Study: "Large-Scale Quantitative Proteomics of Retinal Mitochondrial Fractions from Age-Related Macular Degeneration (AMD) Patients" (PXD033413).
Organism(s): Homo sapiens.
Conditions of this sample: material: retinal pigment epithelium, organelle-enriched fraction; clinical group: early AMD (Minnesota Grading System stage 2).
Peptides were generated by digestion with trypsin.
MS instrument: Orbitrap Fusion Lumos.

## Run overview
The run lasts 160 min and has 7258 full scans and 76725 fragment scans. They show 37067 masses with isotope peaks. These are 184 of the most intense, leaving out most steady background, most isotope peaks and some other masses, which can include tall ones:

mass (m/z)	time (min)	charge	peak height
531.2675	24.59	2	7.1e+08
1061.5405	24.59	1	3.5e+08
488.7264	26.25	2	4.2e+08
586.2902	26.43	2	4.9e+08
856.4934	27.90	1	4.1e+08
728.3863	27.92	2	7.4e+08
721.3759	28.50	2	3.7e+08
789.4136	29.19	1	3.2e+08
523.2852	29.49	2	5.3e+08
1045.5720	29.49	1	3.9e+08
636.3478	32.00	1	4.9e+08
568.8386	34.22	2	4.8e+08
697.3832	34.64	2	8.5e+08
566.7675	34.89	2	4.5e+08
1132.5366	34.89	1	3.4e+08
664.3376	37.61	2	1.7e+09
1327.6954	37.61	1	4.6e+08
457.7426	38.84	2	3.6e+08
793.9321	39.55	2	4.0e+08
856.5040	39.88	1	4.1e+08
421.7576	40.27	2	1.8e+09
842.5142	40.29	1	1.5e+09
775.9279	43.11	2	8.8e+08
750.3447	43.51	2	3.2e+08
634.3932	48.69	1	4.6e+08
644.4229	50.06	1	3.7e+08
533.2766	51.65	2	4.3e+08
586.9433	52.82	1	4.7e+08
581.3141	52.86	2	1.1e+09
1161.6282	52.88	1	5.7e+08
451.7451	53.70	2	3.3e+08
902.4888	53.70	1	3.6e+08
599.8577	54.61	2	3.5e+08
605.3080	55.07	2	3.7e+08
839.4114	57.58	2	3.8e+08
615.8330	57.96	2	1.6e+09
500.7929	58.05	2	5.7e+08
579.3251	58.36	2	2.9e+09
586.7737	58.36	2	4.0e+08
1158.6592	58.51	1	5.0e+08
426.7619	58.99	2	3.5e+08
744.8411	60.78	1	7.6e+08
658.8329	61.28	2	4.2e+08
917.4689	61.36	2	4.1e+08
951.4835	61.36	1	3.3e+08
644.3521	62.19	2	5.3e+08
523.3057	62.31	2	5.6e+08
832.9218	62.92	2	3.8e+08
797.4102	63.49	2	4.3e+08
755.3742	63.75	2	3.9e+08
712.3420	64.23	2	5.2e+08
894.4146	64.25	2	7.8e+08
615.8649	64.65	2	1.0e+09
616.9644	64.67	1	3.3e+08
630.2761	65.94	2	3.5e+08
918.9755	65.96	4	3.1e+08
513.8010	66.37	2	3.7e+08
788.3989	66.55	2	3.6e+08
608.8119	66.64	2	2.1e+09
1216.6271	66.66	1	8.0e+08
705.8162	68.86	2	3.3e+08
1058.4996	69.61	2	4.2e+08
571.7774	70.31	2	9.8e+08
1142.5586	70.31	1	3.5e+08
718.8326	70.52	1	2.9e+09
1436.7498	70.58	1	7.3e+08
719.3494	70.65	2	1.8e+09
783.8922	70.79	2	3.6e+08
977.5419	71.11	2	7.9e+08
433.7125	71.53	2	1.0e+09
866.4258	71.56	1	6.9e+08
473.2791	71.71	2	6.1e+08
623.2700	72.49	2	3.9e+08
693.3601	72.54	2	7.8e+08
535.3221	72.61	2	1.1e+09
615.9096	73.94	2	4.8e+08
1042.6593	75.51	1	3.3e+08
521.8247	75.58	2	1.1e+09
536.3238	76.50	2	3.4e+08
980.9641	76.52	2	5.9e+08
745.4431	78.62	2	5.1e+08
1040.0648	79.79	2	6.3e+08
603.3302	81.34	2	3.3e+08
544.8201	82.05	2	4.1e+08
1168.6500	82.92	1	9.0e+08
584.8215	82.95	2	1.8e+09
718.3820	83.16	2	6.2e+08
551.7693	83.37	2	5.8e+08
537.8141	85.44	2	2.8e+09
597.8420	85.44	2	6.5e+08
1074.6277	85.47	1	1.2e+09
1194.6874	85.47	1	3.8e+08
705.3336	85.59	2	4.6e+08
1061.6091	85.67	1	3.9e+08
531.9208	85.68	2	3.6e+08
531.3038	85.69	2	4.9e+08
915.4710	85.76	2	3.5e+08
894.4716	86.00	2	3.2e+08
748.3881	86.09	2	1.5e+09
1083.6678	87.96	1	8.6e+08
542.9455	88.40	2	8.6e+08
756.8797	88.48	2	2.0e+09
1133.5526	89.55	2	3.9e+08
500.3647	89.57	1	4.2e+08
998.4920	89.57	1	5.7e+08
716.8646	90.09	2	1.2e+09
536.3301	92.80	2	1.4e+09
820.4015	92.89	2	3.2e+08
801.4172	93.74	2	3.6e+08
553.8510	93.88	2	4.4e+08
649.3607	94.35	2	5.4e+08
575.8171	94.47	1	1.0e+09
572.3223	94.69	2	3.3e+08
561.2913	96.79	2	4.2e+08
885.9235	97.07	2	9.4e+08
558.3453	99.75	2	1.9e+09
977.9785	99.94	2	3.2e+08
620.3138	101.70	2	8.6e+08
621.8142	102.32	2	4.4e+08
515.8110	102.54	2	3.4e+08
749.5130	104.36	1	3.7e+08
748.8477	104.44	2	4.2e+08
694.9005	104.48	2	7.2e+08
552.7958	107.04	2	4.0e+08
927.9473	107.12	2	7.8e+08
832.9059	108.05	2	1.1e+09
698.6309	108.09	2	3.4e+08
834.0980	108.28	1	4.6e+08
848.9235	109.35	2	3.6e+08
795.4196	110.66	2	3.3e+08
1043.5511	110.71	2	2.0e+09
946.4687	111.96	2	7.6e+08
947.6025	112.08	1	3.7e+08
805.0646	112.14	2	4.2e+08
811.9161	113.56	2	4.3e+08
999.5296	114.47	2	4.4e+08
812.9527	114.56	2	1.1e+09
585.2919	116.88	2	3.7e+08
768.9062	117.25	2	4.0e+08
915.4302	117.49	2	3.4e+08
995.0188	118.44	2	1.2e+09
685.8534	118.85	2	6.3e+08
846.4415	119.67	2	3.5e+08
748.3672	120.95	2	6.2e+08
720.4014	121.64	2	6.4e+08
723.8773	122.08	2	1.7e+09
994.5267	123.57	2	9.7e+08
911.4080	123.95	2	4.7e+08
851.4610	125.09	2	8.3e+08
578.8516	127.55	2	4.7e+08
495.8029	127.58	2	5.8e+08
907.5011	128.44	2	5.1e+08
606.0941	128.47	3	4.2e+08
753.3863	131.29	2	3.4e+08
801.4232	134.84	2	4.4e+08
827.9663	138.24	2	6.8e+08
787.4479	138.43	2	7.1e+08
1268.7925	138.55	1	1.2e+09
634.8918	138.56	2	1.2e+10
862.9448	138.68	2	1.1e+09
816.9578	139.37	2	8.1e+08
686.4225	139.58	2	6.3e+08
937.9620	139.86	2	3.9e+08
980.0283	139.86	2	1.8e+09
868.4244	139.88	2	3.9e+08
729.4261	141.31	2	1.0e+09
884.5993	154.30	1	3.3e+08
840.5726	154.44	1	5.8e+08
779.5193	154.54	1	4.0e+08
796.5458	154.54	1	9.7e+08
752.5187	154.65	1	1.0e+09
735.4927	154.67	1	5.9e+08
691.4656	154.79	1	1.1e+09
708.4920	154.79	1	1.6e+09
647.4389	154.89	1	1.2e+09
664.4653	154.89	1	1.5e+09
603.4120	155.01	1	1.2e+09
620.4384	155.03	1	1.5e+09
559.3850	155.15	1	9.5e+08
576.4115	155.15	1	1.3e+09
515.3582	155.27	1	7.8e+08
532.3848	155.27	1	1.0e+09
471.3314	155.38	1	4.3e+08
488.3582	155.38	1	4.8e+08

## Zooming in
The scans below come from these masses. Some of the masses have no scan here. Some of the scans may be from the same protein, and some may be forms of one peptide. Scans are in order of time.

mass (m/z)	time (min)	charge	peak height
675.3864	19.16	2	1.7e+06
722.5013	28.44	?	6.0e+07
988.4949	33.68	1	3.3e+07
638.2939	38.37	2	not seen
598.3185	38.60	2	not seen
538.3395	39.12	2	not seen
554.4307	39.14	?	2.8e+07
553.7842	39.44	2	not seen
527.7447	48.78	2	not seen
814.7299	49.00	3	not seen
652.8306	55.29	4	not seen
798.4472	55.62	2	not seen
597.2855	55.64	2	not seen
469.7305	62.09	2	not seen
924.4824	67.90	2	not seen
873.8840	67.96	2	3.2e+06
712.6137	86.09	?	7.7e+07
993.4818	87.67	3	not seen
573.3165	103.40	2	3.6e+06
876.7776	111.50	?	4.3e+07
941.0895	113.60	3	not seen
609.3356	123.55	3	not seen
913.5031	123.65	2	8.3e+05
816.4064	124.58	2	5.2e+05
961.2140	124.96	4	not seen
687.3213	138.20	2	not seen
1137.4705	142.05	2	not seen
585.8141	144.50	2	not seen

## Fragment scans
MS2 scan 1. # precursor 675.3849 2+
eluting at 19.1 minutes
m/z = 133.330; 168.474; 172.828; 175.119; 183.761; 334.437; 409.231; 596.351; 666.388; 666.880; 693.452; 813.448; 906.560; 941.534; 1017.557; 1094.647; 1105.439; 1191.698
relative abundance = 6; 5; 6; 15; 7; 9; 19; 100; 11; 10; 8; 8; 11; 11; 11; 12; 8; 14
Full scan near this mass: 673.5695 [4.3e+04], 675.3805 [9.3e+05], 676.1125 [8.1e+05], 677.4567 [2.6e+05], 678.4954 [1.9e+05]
Possible peptides:
1) SAPSTGGVK[+28.0313]KPHR: 65%
2) SAPSTGGVKK[+28.0313]PHR: 25%
Peak assignments (first sequence): y(1) (175.119), y(3) (409.231), y(11)^2+ (596.351), precursor-18^2+ (666.388), precursor-17^2+ (666.880), y(5) (693.452), b(9) (813.448), y(8) (906.560), b(10) (941.534), y(10) (1094.647), y(11) (1191.698)

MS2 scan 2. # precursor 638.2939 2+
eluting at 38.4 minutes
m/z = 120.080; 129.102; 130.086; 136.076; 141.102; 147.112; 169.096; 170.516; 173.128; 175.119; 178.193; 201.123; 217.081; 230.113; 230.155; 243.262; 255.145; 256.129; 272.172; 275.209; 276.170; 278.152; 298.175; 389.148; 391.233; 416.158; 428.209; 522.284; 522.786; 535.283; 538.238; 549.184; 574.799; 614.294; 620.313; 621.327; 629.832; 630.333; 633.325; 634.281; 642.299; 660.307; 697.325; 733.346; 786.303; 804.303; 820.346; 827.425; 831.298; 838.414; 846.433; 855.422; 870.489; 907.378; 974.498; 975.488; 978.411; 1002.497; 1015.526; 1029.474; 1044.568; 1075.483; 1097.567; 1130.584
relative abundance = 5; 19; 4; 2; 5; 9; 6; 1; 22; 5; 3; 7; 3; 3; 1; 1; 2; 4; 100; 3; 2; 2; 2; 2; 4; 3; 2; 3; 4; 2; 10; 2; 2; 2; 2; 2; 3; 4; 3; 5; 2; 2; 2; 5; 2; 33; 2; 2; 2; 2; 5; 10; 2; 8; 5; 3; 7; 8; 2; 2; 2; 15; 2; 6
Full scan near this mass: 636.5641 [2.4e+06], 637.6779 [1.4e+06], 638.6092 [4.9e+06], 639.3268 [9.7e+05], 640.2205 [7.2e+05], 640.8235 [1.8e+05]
Possible peptides:
1) SLPASC[+57.0215]C[+57.0215]IDPR: 99%
Peak assignments: PA-28 internal (141.102), PA internal (169.096), a(2) (173.128), y(1) (175.119), b(2) (201.123), y(2)-17 (255.145), PAS internal (256.129), y(2) (272.172), b(3) (298.175), C[+57.0215]ID internal (389.148), PASC[+57.0215] internal (416.158), y(9)^2+ (538.238), y(5)-18 (642.299), y(5) (660.307), y(6) (820.346), y(7) (907.378), y(8) (978.411), y(9) (1075.483)

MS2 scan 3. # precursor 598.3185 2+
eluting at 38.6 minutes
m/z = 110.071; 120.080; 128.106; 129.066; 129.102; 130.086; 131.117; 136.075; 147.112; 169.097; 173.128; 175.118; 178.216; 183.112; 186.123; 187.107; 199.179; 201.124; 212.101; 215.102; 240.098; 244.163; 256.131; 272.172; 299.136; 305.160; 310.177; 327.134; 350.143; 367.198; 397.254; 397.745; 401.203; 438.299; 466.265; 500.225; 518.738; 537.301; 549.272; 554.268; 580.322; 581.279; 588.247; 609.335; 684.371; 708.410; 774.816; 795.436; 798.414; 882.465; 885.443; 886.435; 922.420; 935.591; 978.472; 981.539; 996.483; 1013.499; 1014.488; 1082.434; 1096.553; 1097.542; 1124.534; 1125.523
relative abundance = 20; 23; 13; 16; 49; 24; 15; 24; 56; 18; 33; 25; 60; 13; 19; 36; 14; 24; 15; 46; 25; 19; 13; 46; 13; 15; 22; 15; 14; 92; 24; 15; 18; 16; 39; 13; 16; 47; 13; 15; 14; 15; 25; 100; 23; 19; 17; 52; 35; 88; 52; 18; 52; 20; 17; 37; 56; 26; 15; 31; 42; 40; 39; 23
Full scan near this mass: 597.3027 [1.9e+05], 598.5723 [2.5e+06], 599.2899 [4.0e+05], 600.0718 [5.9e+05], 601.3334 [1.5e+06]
Possible peptides:
1) VDVSSVPDHLK: 99%
Peak assignments: immonium H (110.071), y(1)-18 (129.102), y(1)-17 (130.086), y(1) (147.112), a(2) (187.107), b(2) (215.102), PDH internal (350.143), y(3) (397.254), b(4) (401.203), y(5) (609.335), y(6) (708.410), y(7) (795.436), y(8) (882.465), y(9) (981.539), y(10) (1096.553)

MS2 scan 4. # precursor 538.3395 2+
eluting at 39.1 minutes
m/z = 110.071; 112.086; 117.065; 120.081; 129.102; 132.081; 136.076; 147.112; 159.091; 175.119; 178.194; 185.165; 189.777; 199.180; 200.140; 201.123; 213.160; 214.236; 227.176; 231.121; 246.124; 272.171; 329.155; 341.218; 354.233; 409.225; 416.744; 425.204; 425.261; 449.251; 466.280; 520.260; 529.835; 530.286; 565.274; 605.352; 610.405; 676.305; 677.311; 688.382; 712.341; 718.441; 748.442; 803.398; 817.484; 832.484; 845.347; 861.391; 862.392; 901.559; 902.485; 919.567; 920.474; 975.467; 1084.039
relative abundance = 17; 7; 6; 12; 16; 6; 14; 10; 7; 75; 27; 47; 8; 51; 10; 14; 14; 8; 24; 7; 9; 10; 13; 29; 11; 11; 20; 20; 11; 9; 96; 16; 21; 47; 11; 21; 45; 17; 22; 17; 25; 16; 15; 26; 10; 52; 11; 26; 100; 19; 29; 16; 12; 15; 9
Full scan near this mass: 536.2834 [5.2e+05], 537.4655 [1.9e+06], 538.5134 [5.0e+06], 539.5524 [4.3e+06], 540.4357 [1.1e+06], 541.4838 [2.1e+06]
Possible peptides:
1) LLNIRPPPR: 99%
Peak assignments: immonium R-17 (112.086), y(1) (175.119), a(2) (199.180), b(2) (227.176), y(2) (272.171), b(3) (341.218), b(6)^2+ (354.233), y(7)-17^2+ (416.744), y(7)^2+ (425.261), y(4)-17 (449.251), y(4) (466.280), precursor-17^2+ (529.835), y(5)-17 (605.352), b(5) (610.405), y(6)-17 (718.441), y(7)-17 (832.484), b(8) (901.559)

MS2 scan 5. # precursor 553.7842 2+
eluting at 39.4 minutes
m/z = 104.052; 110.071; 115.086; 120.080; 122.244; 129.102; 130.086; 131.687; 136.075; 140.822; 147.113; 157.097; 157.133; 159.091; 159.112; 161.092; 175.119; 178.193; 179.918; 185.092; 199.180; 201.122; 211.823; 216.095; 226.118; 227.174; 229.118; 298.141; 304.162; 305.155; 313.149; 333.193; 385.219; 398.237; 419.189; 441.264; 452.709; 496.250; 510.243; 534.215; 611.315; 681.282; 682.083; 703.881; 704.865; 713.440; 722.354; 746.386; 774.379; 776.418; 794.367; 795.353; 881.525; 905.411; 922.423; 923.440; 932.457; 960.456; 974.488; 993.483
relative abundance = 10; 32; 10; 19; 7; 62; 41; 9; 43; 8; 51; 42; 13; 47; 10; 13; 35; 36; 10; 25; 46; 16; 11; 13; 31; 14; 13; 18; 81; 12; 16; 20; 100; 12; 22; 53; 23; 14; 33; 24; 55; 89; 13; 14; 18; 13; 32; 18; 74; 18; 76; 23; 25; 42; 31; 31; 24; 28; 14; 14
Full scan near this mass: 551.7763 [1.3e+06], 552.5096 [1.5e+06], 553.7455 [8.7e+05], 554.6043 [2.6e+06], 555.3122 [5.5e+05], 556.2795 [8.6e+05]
Possible peptides:
1) RLDPEYWK: 99%
Peak assignments: y(1)-18 (129.102), y(1)-17 (130.086), immonium Y (136.075), y(1) (147.113), immonium W (159.091), y(4)^2+ (313.149), y(2) (333.193), b(3) (385.219), y(6)^2+ (419.189), y(3) (496.250), b(5) (611.315), y(5) (722.354), a(6) (746.386), b(6) (774.379), y(7)-18 (932.457), b(7) (960.456)

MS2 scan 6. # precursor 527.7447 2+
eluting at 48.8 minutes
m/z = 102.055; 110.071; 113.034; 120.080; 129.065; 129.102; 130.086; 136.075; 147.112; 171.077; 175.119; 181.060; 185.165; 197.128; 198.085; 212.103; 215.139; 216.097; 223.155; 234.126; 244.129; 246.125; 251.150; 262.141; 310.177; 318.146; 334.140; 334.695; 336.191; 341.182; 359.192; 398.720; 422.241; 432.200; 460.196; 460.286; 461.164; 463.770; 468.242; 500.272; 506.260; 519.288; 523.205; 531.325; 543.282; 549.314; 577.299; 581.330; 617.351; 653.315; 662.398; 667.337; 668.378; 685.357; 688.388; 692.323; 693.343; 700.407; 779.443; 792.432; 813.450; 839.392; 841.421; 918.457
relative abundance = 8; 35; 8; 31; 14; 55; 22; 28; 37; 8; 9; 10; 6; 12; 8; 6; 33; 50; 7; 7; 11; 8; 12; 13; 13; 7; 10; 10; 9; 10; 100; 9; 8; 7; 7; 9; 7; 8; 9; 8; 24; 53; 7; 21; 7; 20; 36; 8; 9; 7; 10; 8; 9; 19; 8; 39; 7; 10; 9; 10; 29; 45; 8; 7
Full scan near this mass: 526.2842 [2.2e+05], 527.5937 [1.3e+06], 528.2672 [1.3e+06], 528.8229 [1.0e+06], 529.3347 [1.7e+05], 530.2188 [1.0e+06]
Possible peptides:
1) TNFDAFPDK: 99%
Peak assignments: immonium F (120.080), y(1)-18 (129.102), y(1)-17 (130.086), y(1) (147.112), b(2)-18 (198.085), b(2) (216.097), y(2)-18 (244.129), y(2) (262.141), FDA internal (334.140), y(3)-18 (341.182), y(3) (359.192), b(4)-17 (461.164), y(4) (506.260), y(5) (577.299), y(6) (692.323), y(7) (839.392)

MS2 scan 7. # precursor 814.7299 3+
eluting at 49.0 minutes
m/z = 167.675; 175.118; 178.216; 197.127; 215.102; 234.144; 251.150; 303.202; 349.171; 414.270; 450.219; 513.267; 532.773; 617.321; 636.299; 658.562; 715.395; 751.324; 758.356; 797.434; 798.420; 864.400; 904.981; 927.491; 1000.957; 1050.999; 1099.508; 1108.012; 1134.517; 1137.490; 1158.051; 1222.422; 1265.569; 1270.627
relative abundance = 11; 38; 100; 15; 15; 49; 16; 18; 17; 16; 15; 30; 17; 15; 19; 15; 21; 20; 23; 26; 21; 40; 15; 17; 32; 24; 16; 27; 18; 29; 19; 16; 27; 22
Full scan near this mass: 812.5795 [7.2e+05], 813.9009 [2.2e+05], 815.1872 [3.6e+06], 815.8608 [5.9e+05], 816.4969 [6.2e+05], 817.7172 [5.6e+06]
Possible peptides:
1) KVDVSSVPDHLKEQEDWTDSK: 99%
Peak assignments: VP internal (197.127), VD internal (215.102), y(2) (234.144), HL internal (251.150), y(3) (349.171), y(4) (450.219), b(10)^2+ (532.773), y(5) (636.299), b(7) (715.395), y(6) (751.324), y(12)^2+ (758.356), y(14)^2+ (864.400), b(9) (927.491), y(17)^2+ (1000.957), y(19)-17^2+ (1099.508), y(19)^2+ (1108.012), y(10) (1265.569)

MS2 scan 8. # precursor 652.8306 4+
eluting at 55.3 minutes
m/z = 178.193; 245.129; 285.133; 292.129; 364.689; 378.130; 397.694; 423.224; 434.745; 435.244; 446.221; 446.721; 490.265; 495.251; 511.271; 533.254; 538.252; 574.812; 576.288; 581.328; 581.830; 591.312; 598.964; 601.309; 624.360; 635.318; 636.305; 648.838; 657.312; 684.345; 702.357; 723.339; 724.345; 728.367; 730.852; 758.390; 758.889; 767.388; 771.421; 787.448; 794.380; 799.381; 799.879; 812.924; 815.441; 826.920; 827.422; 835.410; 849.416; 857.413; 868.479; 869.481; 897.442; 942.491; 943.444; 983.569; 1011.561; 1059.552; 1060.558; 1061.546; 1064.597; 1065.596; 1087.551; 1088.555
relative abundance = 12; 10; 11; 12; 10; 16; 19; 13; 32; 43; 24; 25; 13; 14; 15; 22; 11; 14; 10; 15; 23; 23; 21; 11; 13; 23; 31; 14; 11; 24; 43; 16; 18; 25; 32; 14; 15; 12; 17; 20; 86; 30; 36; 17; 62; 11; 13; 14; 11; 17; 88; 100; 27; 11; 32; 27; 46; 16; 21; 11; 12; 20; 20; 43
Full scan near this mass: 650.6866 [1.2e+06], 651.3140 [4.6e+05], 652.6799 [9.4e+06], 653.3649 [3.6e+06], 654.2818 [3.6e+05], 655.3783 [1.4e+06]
Possible peptides:
1) ARPEFTLPVHFYGHVEHTSQGAK: 99%
Peak assignments: y(7)^2+ (364.689), y(5) (490.265), y(14)^3+ (533.254), b(10)^2+ (574.812), y(6) (591.312), b(5) (601.309), y(12)^2+ (657.312), b(6)-18 (684.345), b(6) (702.357), y(7) (728.367), y(13)^2+ (730.852), b(13)^2+ (758.390), b(13)^2+ M+1 (758.889), a(7) (787.448), y(21)^3+ (794.380), y(14)^2+ (799.381), y(14)^2+ M+1 (799.879), b(7) (815.441), b(14)^2+ (826.920), b(14)^2+ M+1 (827.422), y(8) (857.413), y(16)^2+ (897.442), a(9) (983.569), b(9) (1011.561)
Apparently also in the isolation window: RPPENEAPPVPFLHAQR, charge 3, m/z 652.34; its peaks: y(4) (511.271), y(5) (624.360), b(6) (723.339), y(6) (771.421), y(7) (868.479), y(9) (1064.597), b(10) (1087.551)

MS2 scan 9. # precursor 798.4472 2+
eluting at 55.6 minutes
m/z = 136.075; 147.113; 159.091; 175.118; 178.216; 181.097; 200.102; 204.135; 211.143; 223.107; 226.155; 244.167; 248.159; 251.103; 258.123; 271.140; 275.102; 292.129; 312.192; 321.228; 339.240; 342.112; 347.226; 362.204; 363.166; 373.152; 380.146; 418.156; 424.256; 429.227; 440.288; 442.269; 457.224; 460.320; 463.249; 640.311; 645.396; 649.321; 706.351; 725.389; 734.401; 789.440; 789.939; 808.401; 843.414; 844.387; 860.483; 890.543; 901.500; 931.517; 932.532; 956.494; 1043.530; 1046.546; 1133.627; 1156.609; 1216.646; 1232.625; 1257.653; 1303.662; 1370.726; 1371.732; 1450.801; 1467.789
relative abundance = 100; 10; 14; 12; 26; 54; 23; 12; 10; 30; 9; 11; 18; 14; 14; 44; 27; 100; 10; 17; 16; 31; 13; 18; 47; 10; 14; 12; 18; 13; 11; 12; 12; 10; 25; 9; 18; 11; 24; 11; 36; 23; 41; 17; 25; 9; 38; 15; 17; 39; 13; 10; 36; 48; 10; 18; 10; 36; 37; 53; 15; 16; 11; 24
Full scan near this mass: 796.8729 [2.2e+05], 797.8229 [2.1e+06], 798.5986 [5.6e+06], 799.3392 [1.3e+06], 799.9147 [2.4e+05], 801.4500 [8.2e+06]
Possible peptides:
1) KPLTLSLHGWTGTGK: 99%
Peak assignments: y(1) (147.113), immonium W (159.091), y(2) (204.135), b(2) (226.155), PLT internal (312.192), b(3)-18 (321.228), b(3) (339.240), y(4) (362.204), b(4) (440.288), y(5) (463.249), y(6) (649.321), y(7) (706.351), b(14)^2+ (725.389), y(14)^2+ (734.401), precursor-18^2+ (789.440), precursor-17^2+ (789.939), y(8) (843.414), b(8) (890.543), y(9) (956.494), y(10) (1043.530), b(10) (1133.627), y(11) (1156.609), y(12) (1257.653), y(13) (1370.726), y(13) M+1 (1371.732), y(14) (1467.789)

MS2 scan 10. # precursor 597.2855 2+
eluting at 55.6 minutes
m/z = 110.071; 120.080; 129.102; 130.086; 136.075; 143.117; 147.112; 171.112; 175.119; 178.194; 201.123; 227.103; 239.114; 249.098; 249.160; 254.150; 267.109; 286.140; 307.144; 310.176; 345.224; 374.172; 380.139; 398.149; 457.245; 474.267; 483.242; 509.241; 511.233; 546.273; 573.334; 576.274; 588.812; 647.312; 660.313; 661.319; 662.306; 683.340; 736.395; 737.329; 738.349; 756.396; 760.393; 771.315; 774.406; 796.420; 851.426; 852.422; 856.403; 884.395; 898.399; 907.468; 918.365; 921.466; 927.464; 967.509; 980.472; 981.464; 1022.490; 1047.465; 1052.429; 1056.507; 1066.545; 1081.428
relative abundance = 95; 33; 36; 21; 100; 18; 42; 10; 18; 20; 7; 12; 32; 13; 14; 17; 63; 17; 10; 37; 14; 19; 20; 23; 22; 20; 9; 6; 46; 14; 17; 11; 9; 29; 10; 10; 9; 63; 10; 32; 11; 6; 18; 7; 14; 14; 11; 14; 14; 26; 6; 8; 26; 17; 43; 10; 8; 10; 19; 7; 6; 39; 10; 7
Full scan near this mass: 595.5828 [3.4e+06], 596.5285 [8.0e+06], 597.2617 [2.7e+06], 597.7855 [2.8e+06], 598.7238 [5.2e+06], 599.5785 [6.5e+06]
Possible peptides:
1) HEMLPEFYK: 99%
Peak assignments: immonium H (110.071), immonium F (120.080), y(1)-18 (129.102), y(1)-17 (130.086), immonium Y (136.075), y(1) (147.112), PE internal (227.103), a(2) (239.114), b(2)-18 (249.098), b(2) (267.109), y(2) (310.176), EML internal (374.172), b(3)-18 (380.139), b(3) (398.149), y(3) (457.245), a(4) (483.242), b(4) (511.233), y(5) (683.340), b(6) (737.329), y(6) (796.420), a(7) (856.403), b(7) (884.395), y(7) (927.464), b(8) (1047.465), y(8) (1056.507)
Apparently also in the isolation window: NKDQGTYEDYVEGLR, charge 3, m/z 596.28; its peaks: y(1) (175.119), y(3) (345.224), y(4) (474.267), y(5) (573.334), y(6) (736.395), y(7) (851.426), y(8) (980.472)

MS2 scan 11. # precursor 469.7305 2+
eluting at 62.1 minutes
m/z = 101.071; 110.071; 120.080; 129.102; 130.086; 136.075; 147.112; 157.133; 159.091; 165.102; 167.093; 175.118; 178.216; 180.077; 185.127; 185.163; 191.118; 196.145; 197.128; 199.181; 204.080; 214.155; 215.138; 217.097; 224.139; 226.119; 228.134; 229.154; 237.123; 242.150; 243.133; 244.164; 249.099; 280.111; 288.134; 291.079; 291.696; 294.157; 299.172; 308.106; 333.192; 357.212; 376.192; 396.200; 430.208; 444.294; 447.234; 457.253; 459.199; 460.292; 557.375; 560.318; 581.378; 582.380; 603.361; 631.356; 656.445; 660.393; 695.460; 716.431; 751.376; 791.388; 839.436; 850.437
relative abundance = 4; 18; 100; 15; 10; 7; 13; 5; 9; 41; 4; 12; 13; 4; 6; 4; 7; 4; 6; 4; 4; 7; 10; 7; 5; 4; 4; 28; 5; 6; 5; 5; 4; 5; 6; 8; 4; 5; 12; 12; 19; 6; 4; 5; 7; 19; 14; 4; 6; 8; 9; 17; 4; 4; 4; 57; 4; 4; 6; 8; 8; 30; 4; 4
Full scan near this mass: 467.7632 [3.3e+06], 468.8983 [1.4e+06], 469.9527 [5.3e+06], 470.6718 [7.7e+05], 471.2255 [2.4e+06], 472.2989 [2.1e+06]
Possible peptides:
1) FC[+57.0215]ALNWK: 99%
Peak assignments: immonium F (120.080), y(1)-18 (129.102), y(1)-17 (130.086), y(1) (147.112), AL-28 internal (157.133), immonium W (159.091), AL internal (185.127), LN internal (228.134), a(2) (280.111), ALN internal (299.172), b(2) (308.106), y(2) (333.192), y(6)^2+ (396.200), y(3)-17 (430.208), y(3) (447.234), C[+57.0215]ALN internal (459.199), y(4) (560.318), y(5) (631.356), y(6) (791.388)

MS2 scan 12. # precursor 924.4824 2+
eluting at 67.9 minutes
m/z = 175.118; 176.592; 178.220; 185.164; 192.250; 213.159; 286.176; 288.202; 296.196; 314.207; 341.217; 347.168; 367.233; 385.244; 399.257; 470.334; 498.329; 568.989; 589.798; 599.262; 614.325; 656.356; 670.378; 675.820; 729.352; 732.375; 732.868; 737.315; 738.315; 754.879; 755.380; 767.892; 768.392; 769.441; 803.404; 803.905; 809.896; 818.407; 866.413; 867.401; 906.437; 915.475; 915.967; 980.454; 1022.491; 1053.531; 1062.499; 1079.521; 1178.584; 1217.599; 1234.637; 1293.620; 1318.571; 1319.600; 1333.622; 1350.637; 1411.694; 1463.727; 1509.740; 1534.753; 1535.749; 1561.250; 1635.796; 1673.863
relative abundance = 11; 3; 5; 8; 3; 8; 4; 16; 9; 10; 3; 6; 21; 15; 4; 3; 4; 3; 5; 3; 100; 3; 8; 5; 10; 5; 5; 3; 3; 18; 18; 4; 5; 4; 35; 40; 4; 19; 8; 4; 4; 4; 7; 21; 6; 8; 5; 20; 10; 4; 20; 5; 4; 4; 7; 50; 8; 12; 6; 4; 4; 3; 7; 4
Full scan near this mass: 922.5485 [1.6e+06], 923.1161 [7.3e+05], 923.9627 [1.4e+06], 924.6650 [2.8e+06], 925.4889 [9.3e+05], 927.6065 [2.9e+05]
Possible peptides:
1) LVTAIGDVVNHDPAVGDR: 99%
Peak assignments: y(1) (175.118), a(2) (185.164), b(2) (213.159), TAI internal (286.176), b(3)-18 (296.196), b(3) (314.207), y(3) (347.168), b(4)-18 (367.233), b(4) (385.244), a(5) (470.334), b(5) (498.329), y(11)^2+ (589.798), y(6) (614.325), b(7) (670.378), y(13)^2+ (675.820), y(7) (729.352), y(14)^2+ (732.375), y(15)^2+ (767.892), y(15)^2+ M+1 (768.392), b(8) (769.441), y(16)-17^2+ (809.896), y(16)^2+ (818.407), y(8) (866.413), precursor-18^2+ (915.475), precursor-17^2+ (915.967), y(9) (980.454), y(10)-17 (1062.499), y(10) (1079.521), y(11) (1178.584), b(12)-17 (1217.599), b(12) (1234.637), y(12) (1293.620), y(13)-17 (1333.622), y(13) (1350.637), y(14) (1463.727), y(15) (1534.753), y(15) M+1 (1535.749), y(16) (1635.796), b(17) (1673.863)

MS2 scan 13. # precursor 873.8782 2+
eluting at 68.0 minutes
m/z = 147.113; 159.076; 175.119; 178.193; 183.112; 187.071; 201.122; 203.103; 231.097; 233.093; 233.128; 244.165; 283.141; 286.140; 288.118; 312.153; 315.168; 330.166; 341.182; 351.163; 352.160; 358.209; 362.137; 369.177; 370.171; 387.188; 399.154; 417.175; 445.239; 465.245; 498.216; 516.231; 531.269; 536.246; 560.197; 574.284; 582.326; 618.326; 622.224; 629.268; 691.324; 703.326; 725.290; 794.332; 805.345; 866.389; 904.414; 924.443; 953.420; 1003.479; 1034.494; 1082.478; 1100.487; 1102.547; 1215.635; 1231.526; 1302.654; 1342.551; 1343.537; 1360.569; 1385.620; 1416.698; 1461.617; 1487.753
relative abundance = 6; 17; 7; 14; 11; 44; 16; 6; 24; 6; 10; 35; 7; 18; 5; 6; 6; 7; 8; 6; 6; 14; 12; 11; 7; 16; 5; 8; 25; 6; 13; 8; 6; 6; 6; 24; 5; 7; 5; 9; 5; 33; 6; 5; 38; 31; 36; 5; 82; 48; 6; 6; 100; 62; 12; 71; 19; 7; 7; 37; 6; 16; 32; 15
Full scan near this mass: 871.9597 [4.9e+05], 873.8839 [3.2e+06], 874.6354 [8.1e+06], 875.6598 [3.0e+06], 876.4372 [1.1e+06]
Possible peptides:
1) GEVTEMFSYEESNPK: 99%
Peak assignments: y(1) (147.113), a(2) (159.076), VT-18 internal (183.112), b(2) (187.071), VT internal (201.122), TE-28 internal (203.103), TE internal (231.097), y(2) (244.165), b(3) (286.140), EVT-18 internal (312.153), EVT internal (330.166), y(3)-17 (341.182), y(3) (358.209), TEM internal (362.137), b(4)-18 (369.177), b(4) (387.188), y(4) (445.239), b(5)-18 (498.216), b(5) (516.231), y(5) (574.284), y(6) (703.326), b(7) (794.332), y(7) (866.389), y(8) (953.420), y(9)-18 (1082.478), y(9) (1100.487), y(10) (1231.526), y(11)-18 (1342.551), y(11)-17 (1343.537), y(11) (1360.569), y(12) (1461.617)
Apparently also in the isolation window: YPANSIVVVGGC[+57.0215]PVC[+57.0215]R, charge 2, m/z 874.43; its peaks: y(1) (175.119), y(4) (531.269), y(7) (805.345), y(8) (904.414), y(9) (1003.479), y(10) (1102.547), y(11) (1215.635), y(13) (1416.698), y(14) (1487.753)

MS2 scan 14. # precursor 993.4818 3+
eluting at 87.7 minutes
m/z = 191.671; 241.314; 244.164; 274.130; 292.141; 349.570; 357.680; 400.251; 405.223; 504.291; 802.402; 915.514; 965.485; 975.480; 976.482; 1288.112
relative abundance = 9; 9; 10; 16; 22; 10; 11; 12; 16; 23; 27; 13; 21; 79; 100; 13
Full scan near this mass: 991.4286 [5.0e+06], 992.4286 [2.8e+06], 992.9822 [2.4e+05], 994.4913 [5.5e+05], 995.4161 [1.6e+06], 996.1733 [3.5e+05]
Possible peptides: no peptide assigned

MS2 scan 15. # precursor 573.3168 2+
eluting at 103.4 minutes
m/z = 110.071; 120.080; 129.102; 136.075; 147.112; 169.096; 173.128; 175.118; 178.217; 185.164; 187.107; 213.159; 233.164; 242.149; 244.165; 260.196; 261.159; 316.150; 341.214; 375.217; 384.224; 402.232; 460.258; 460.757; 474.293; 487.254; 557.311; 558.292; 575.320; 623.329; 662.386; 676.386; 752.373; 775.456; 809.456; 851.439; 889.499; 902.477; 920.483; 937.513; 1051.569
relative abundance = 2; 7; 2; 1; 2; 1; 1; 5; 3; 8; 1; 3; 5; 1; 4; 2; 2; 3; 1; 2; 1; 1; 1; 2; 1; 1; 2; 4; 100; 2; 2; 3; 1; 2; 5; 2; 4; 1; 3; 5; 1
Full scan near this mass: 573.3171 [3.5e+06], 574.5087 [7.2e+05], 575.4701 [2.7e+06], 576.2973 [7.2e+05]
Possible peptides: not identified

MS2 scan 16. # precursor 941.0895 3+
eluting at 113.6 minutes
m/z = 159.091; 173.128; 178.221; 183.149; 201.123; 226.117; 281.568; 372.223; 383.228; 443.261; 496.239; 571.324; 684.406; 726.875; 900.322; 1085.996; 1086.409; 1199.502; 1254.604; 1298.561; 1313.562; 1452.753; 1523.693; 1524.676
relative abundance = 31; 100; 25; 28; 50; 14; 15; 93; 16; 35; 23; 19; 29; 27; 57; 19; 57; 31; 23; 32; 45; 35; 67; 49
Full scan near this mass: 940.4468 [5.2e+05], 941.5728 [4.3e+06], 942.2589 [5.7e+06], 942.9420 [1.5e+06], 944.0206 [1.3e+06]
Possible peptides:
1) MHC[+57.0215]AVDGEWLVPIGQC[+57.0215]LC[+57.0215]QAGYEK: 90%
Peak assignments: immonium W (159.091), y(4) (496.239), b(9) (1086.409), b(10) (1199.502), b(11) (1298.561), y(11) (1313.562), y(13) (1523.693)

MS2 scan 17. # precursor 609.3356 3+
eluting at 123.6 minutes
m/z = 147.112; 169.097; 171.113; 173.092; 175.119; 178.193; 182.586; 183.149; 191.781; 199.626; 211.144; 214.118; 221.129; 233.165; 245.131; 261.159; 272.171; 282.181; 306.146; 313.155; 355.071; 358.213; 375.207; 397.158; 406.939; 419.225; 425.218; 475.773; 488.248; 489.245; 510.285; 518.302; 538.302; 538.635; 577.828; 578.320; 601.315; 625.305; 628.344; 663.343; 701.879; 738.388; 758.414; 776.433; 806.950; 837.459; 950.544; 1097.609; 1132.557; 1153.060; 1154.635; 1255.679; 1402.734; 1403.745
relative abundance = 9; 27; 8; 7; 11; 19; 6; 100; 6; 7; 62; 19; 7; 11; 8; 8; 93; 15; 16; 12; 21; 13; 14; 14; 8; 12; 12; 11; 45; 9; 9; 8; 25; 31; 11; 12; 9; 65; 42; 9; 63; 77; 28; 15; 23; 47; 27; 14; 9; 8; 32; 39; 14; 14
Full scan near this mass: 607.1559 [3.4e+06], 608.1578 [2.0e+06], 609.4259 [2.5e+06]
Possible peptides:
1) AAAPLFTGFLVLHSEPR: 99%
Peak assignments: AP internal (169.097), y(1) (175.119), PL-28 internal (183.149), PL internal (211.144), b(3) (214.118), LF-28 internal (233.165), LF internal (261.159), y(2) (272.171), APL internal (282.181), FTG internal (306.146), y(5)^2+ (313.155), PLF internal (358.213), y(7)^2+ (419.225), y(8)^2+ (475.773), y(4) (488.248), y(14)^3+ (538.302), y(14)^3+ M+1 (538.635), y(10)^2+ (577.828), y(5) (625.305), y(11)^2+ (628.344), y(12)^2+ (701.879), y(6) (738.388), y(13)^2+ (758.414), y(14)^2+ (806.950), y(7) (837.459), y(8) (950.544), y(9) (1097.609), y(10) (1154.635), y(11) (1255.679), y(12) (1402.734), y(12) M+1 (1403.745)

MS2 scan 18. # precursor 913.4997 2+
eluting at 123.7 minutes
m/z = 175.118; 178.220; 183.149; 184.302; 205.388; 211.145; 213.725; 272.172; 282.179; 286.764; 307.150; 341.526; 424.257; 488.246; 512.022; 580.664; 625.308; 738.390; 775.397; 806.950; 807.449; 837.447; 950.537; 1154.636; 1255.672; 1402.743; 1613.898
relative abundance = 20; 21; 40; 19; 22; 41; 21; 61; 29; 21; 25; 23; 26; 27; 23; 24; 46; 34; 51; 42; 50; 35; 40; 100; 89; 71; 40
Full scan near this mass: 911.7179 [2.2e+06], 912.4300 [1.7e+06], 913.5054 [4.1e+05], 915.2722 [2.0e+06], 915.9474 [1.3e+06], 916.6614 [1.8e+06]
Same neutral mass as scan 17, in a different charge state and at about the same time. The peaks in common include scan 17's y(5), y(6), y(7), y(8), y(10), y(11), y(12) and y(14)^2+.
Possible peptides:
1) AAAPLFTGFLVLHSEPR: 99%
Peak assignments: y(1) (175.118), PL-28 internal (183.149), PL internal (211.145), y(2) (272.172), APL internal (282.179), b(5) (424.257), y(4) (488.246), y(5) (625.308), y(6) (738.390), y(14)^2+ (806.950), y(14)^2+ M+1 (807.449), y(7) (837.447), y(8) (950.537), y(10) (1154.636), y(11) (1255.672), y(12) (1402.743)

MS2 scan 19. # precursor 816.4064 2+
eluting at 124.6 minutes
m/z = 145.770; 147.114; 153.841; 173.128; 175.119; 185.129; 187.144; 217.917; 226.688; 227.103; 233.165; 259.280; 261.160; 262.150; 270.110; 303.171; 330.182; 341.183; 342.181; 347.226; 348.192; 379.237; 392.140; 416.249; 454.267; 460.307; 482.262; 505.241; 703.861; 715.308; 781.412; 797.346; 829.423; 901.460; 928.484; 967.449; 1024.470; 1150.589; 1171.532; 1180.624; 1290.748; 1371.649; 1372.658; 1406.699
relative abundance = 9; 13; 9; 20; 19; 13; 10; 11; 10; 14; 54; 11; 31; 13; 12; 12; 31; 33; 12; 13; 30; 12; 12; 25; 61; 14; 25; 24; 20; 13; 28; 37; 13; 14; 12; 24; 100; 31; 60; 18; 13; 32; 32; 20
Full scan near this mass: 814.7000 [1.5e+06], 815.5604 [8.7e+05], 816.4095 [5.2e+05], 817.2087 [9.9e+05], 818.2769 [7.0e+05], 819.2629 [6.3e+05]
Possible peptides:
1) FLSLFGGIYENESR: 99%
Peak assignments: y(1) (175.119), a(2) (233.165), b(2) (261.160), y(2) (262.150), b(3)-18 (330.182), b(3) (348.192), y(4) (505.241), y(6) (797.346), y(8) (967.449), y(9) (1024.470), y(10) (1171.532), y(12) (1371.649), y(12) M+1 (1372.658)

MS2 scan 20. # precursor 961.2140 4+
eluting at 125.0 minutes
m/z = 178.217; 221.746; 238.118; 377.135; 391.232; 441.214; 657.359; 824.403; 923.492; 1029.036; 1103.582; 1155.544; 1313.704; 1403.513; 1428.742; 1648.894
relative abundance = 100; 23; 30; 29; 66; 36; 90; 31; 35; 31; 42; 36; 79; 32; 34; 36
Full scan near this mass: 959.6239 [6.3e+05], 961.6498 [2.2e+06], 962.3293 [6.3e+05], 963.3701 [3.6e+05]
Possible peptides:
1) GVGSDDGEDENRGDIPASISLSEIDPLGQGNDKLPFK: 60%
Peak assignments: y(3) (391.232), y(12)^2+ (657.359), y(10) (1103.582), y(12) (1313.704), b(14) (1403.513), y(13) (1428.742)

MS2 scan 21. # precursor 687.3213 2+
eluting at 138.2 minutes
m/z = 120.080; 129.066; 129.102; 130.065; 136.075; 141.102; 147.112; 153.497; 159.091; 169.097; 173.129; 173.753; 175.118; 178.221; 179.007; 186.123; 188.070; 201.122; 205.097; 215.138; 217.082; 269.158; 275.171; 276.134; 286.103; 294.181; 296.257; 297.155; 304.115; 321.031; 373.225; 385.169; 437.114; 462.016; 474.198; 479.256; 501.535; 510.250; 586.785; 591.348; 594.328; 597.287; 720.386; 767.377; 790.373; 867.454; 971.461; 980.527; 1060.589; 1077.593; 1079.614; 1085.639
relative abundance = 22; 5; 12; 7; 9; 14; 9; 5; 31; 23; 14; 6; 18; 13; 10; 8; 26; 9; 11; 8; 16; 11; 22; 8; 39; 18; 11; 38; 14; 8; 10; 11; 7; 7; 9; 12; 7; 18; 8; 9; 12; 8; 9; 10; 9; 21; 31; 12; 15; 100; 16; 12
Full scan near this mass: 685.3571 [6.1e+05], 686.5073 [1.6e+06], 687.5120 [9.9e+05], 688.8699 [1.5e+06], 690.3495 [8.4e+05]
Possible peptides:
1) SESVPPVTDWAW: 99%
Peak assignments: immonium W (159.091), y(1) (205.097), b(2) (217.082), y(2) (276.134), b(3)-18 (286.103), VPP internal (294.181), b(3) (304.115), b(4)-18 (385.169), TDWA internal (474.198), b(6) (597.287), y(8) (971.461)

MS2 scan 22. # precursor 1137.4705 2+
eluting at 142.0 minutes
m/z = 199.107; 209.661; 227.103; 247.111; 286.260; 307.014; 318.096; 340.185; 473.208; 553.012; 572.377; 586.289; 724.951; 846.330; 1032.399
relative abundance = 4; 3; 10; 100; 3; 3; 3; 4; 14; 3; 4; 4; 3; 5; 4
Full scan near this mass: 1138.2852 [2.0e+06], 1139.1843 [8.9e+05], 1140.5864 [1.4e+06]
Possible peptides:
1) VDSDDQWGEYSC[+57.0215]VFLPEPM: 90%
Peak assignments: PE-28 internal (199.107), PE internal (227.103), y(2) (247.111), DSD internal (318.096), LPE internal (340.185), y(4) (473.208), y(5) (586.289), b(7) (846.330), b(9) (1032.399)

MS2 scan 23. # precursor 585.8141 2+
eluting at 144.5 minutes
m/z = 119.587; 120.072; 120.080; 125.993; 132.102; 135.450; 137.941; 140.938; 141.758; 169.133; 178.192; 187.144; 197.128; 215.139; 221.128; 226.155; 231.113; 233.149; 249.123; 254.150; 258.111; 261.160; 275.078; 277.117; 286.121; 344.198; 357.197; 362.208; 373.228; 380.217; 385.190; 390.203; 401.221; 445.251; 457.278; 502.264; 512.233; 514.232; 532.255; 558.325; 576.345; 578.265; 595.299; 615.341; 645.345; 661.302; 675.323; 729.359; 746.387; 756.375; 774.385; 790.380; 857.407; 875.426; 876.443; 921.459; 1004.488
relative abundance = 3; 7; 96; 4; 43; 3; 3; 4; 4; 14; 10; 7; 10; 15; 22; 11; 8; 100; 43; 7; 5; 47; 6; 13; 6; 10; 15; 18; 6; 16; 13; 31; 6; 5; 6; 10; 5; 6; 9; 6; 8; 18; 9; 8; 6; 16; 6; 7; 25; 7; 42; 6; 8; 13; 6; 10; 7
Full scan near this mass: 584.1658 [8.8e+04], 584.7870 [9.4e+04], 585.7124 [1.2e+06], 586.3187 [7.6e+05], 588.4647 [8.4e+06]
Possible peptides: unknown

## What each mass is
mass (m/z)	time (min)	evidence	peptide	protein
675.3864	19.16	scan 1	SAPSTGGVK[+28.0313]KPHR (site uncertain)	H3-3A
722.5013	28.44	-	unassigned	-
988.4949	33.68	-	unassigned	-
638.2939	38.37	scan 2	SLPASC[+57.0215]C[+57.0215]IDPR	TSPAN10
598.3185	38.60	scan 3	VDVSSVPDHLK	VPS13C
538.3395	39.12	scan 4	LLNIRPPPR	NDUFS2
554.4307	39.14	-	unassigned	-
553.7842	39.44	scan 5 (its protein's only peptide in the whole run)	RLDPEYWK	SAMD8 (rests on one peptide)
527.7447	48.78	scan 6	TNFDAFPDK	PYGM
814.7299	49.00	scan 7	KVDVSSVPDHLKEQEDWTDSK	VPS13C
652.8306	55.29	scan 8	ARPEFTLPVHFYGHVEHTSQGAK	PYGM
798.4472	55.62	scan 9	KPLTLSLHGWTGTGK	TOR1A
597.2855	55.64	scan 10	HEMLPEFYK	CAND1
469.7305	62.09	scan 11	FC[+57.0215]ALNWK	RGN
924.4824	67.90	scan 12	LVTAIGDVVNHDPAVGDR	PYGM
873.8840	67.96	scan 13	GEVTEMFSYEESNPK	HM13
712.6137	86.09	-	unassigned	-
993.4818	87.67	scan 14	unassigned	-
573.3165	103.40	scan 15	unassigned	-
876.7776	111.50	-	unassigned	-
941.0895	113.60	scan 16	MHC[+57.0215]AVDGEWLVPIGQC[+57.0215]LC[+57.0215]QAGYEK	EPHA2
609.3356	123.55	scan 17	AAAPLFTGFLVLHSEPR	MROH1
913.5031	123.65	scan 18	AAAPLFTGFLVLHSEPR	MROH1
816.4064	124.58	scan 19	FLSLFGGIYENESR	CLCN2
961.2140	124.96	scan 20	GVGSDDGEDENRGDIPASISLSEIDPLGQGNDKLPFK (uncertain)	VEPH1, if the peptide is right
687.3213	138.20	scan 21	SESVPPVTDWAW	BSG
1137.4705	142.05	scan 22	VDSDDQWGEYSC[+57.0215]VFLPEPM	BSG
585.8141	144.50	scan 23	unassigned	-

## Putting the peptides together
- Scans 3 and 7: 2 peptides of Intermembrane lipid transfer protein VPS13C (VPS13C, Q709C8). These scans cover residues 1907-1927 of its 3753 residues.
- Scans 6, 8 and 12: 3 peptides of Glycogen phosphorylase, muscle form (PYGM, P11217). These scans cover residues 193-215, 325-333 and 623-640 of its 842 residues.
- Scans 21 and 22: 2 peptides of Basigin (BSG, P35613). These scans cover residues 192-210 and 244-255 of its 385 residues.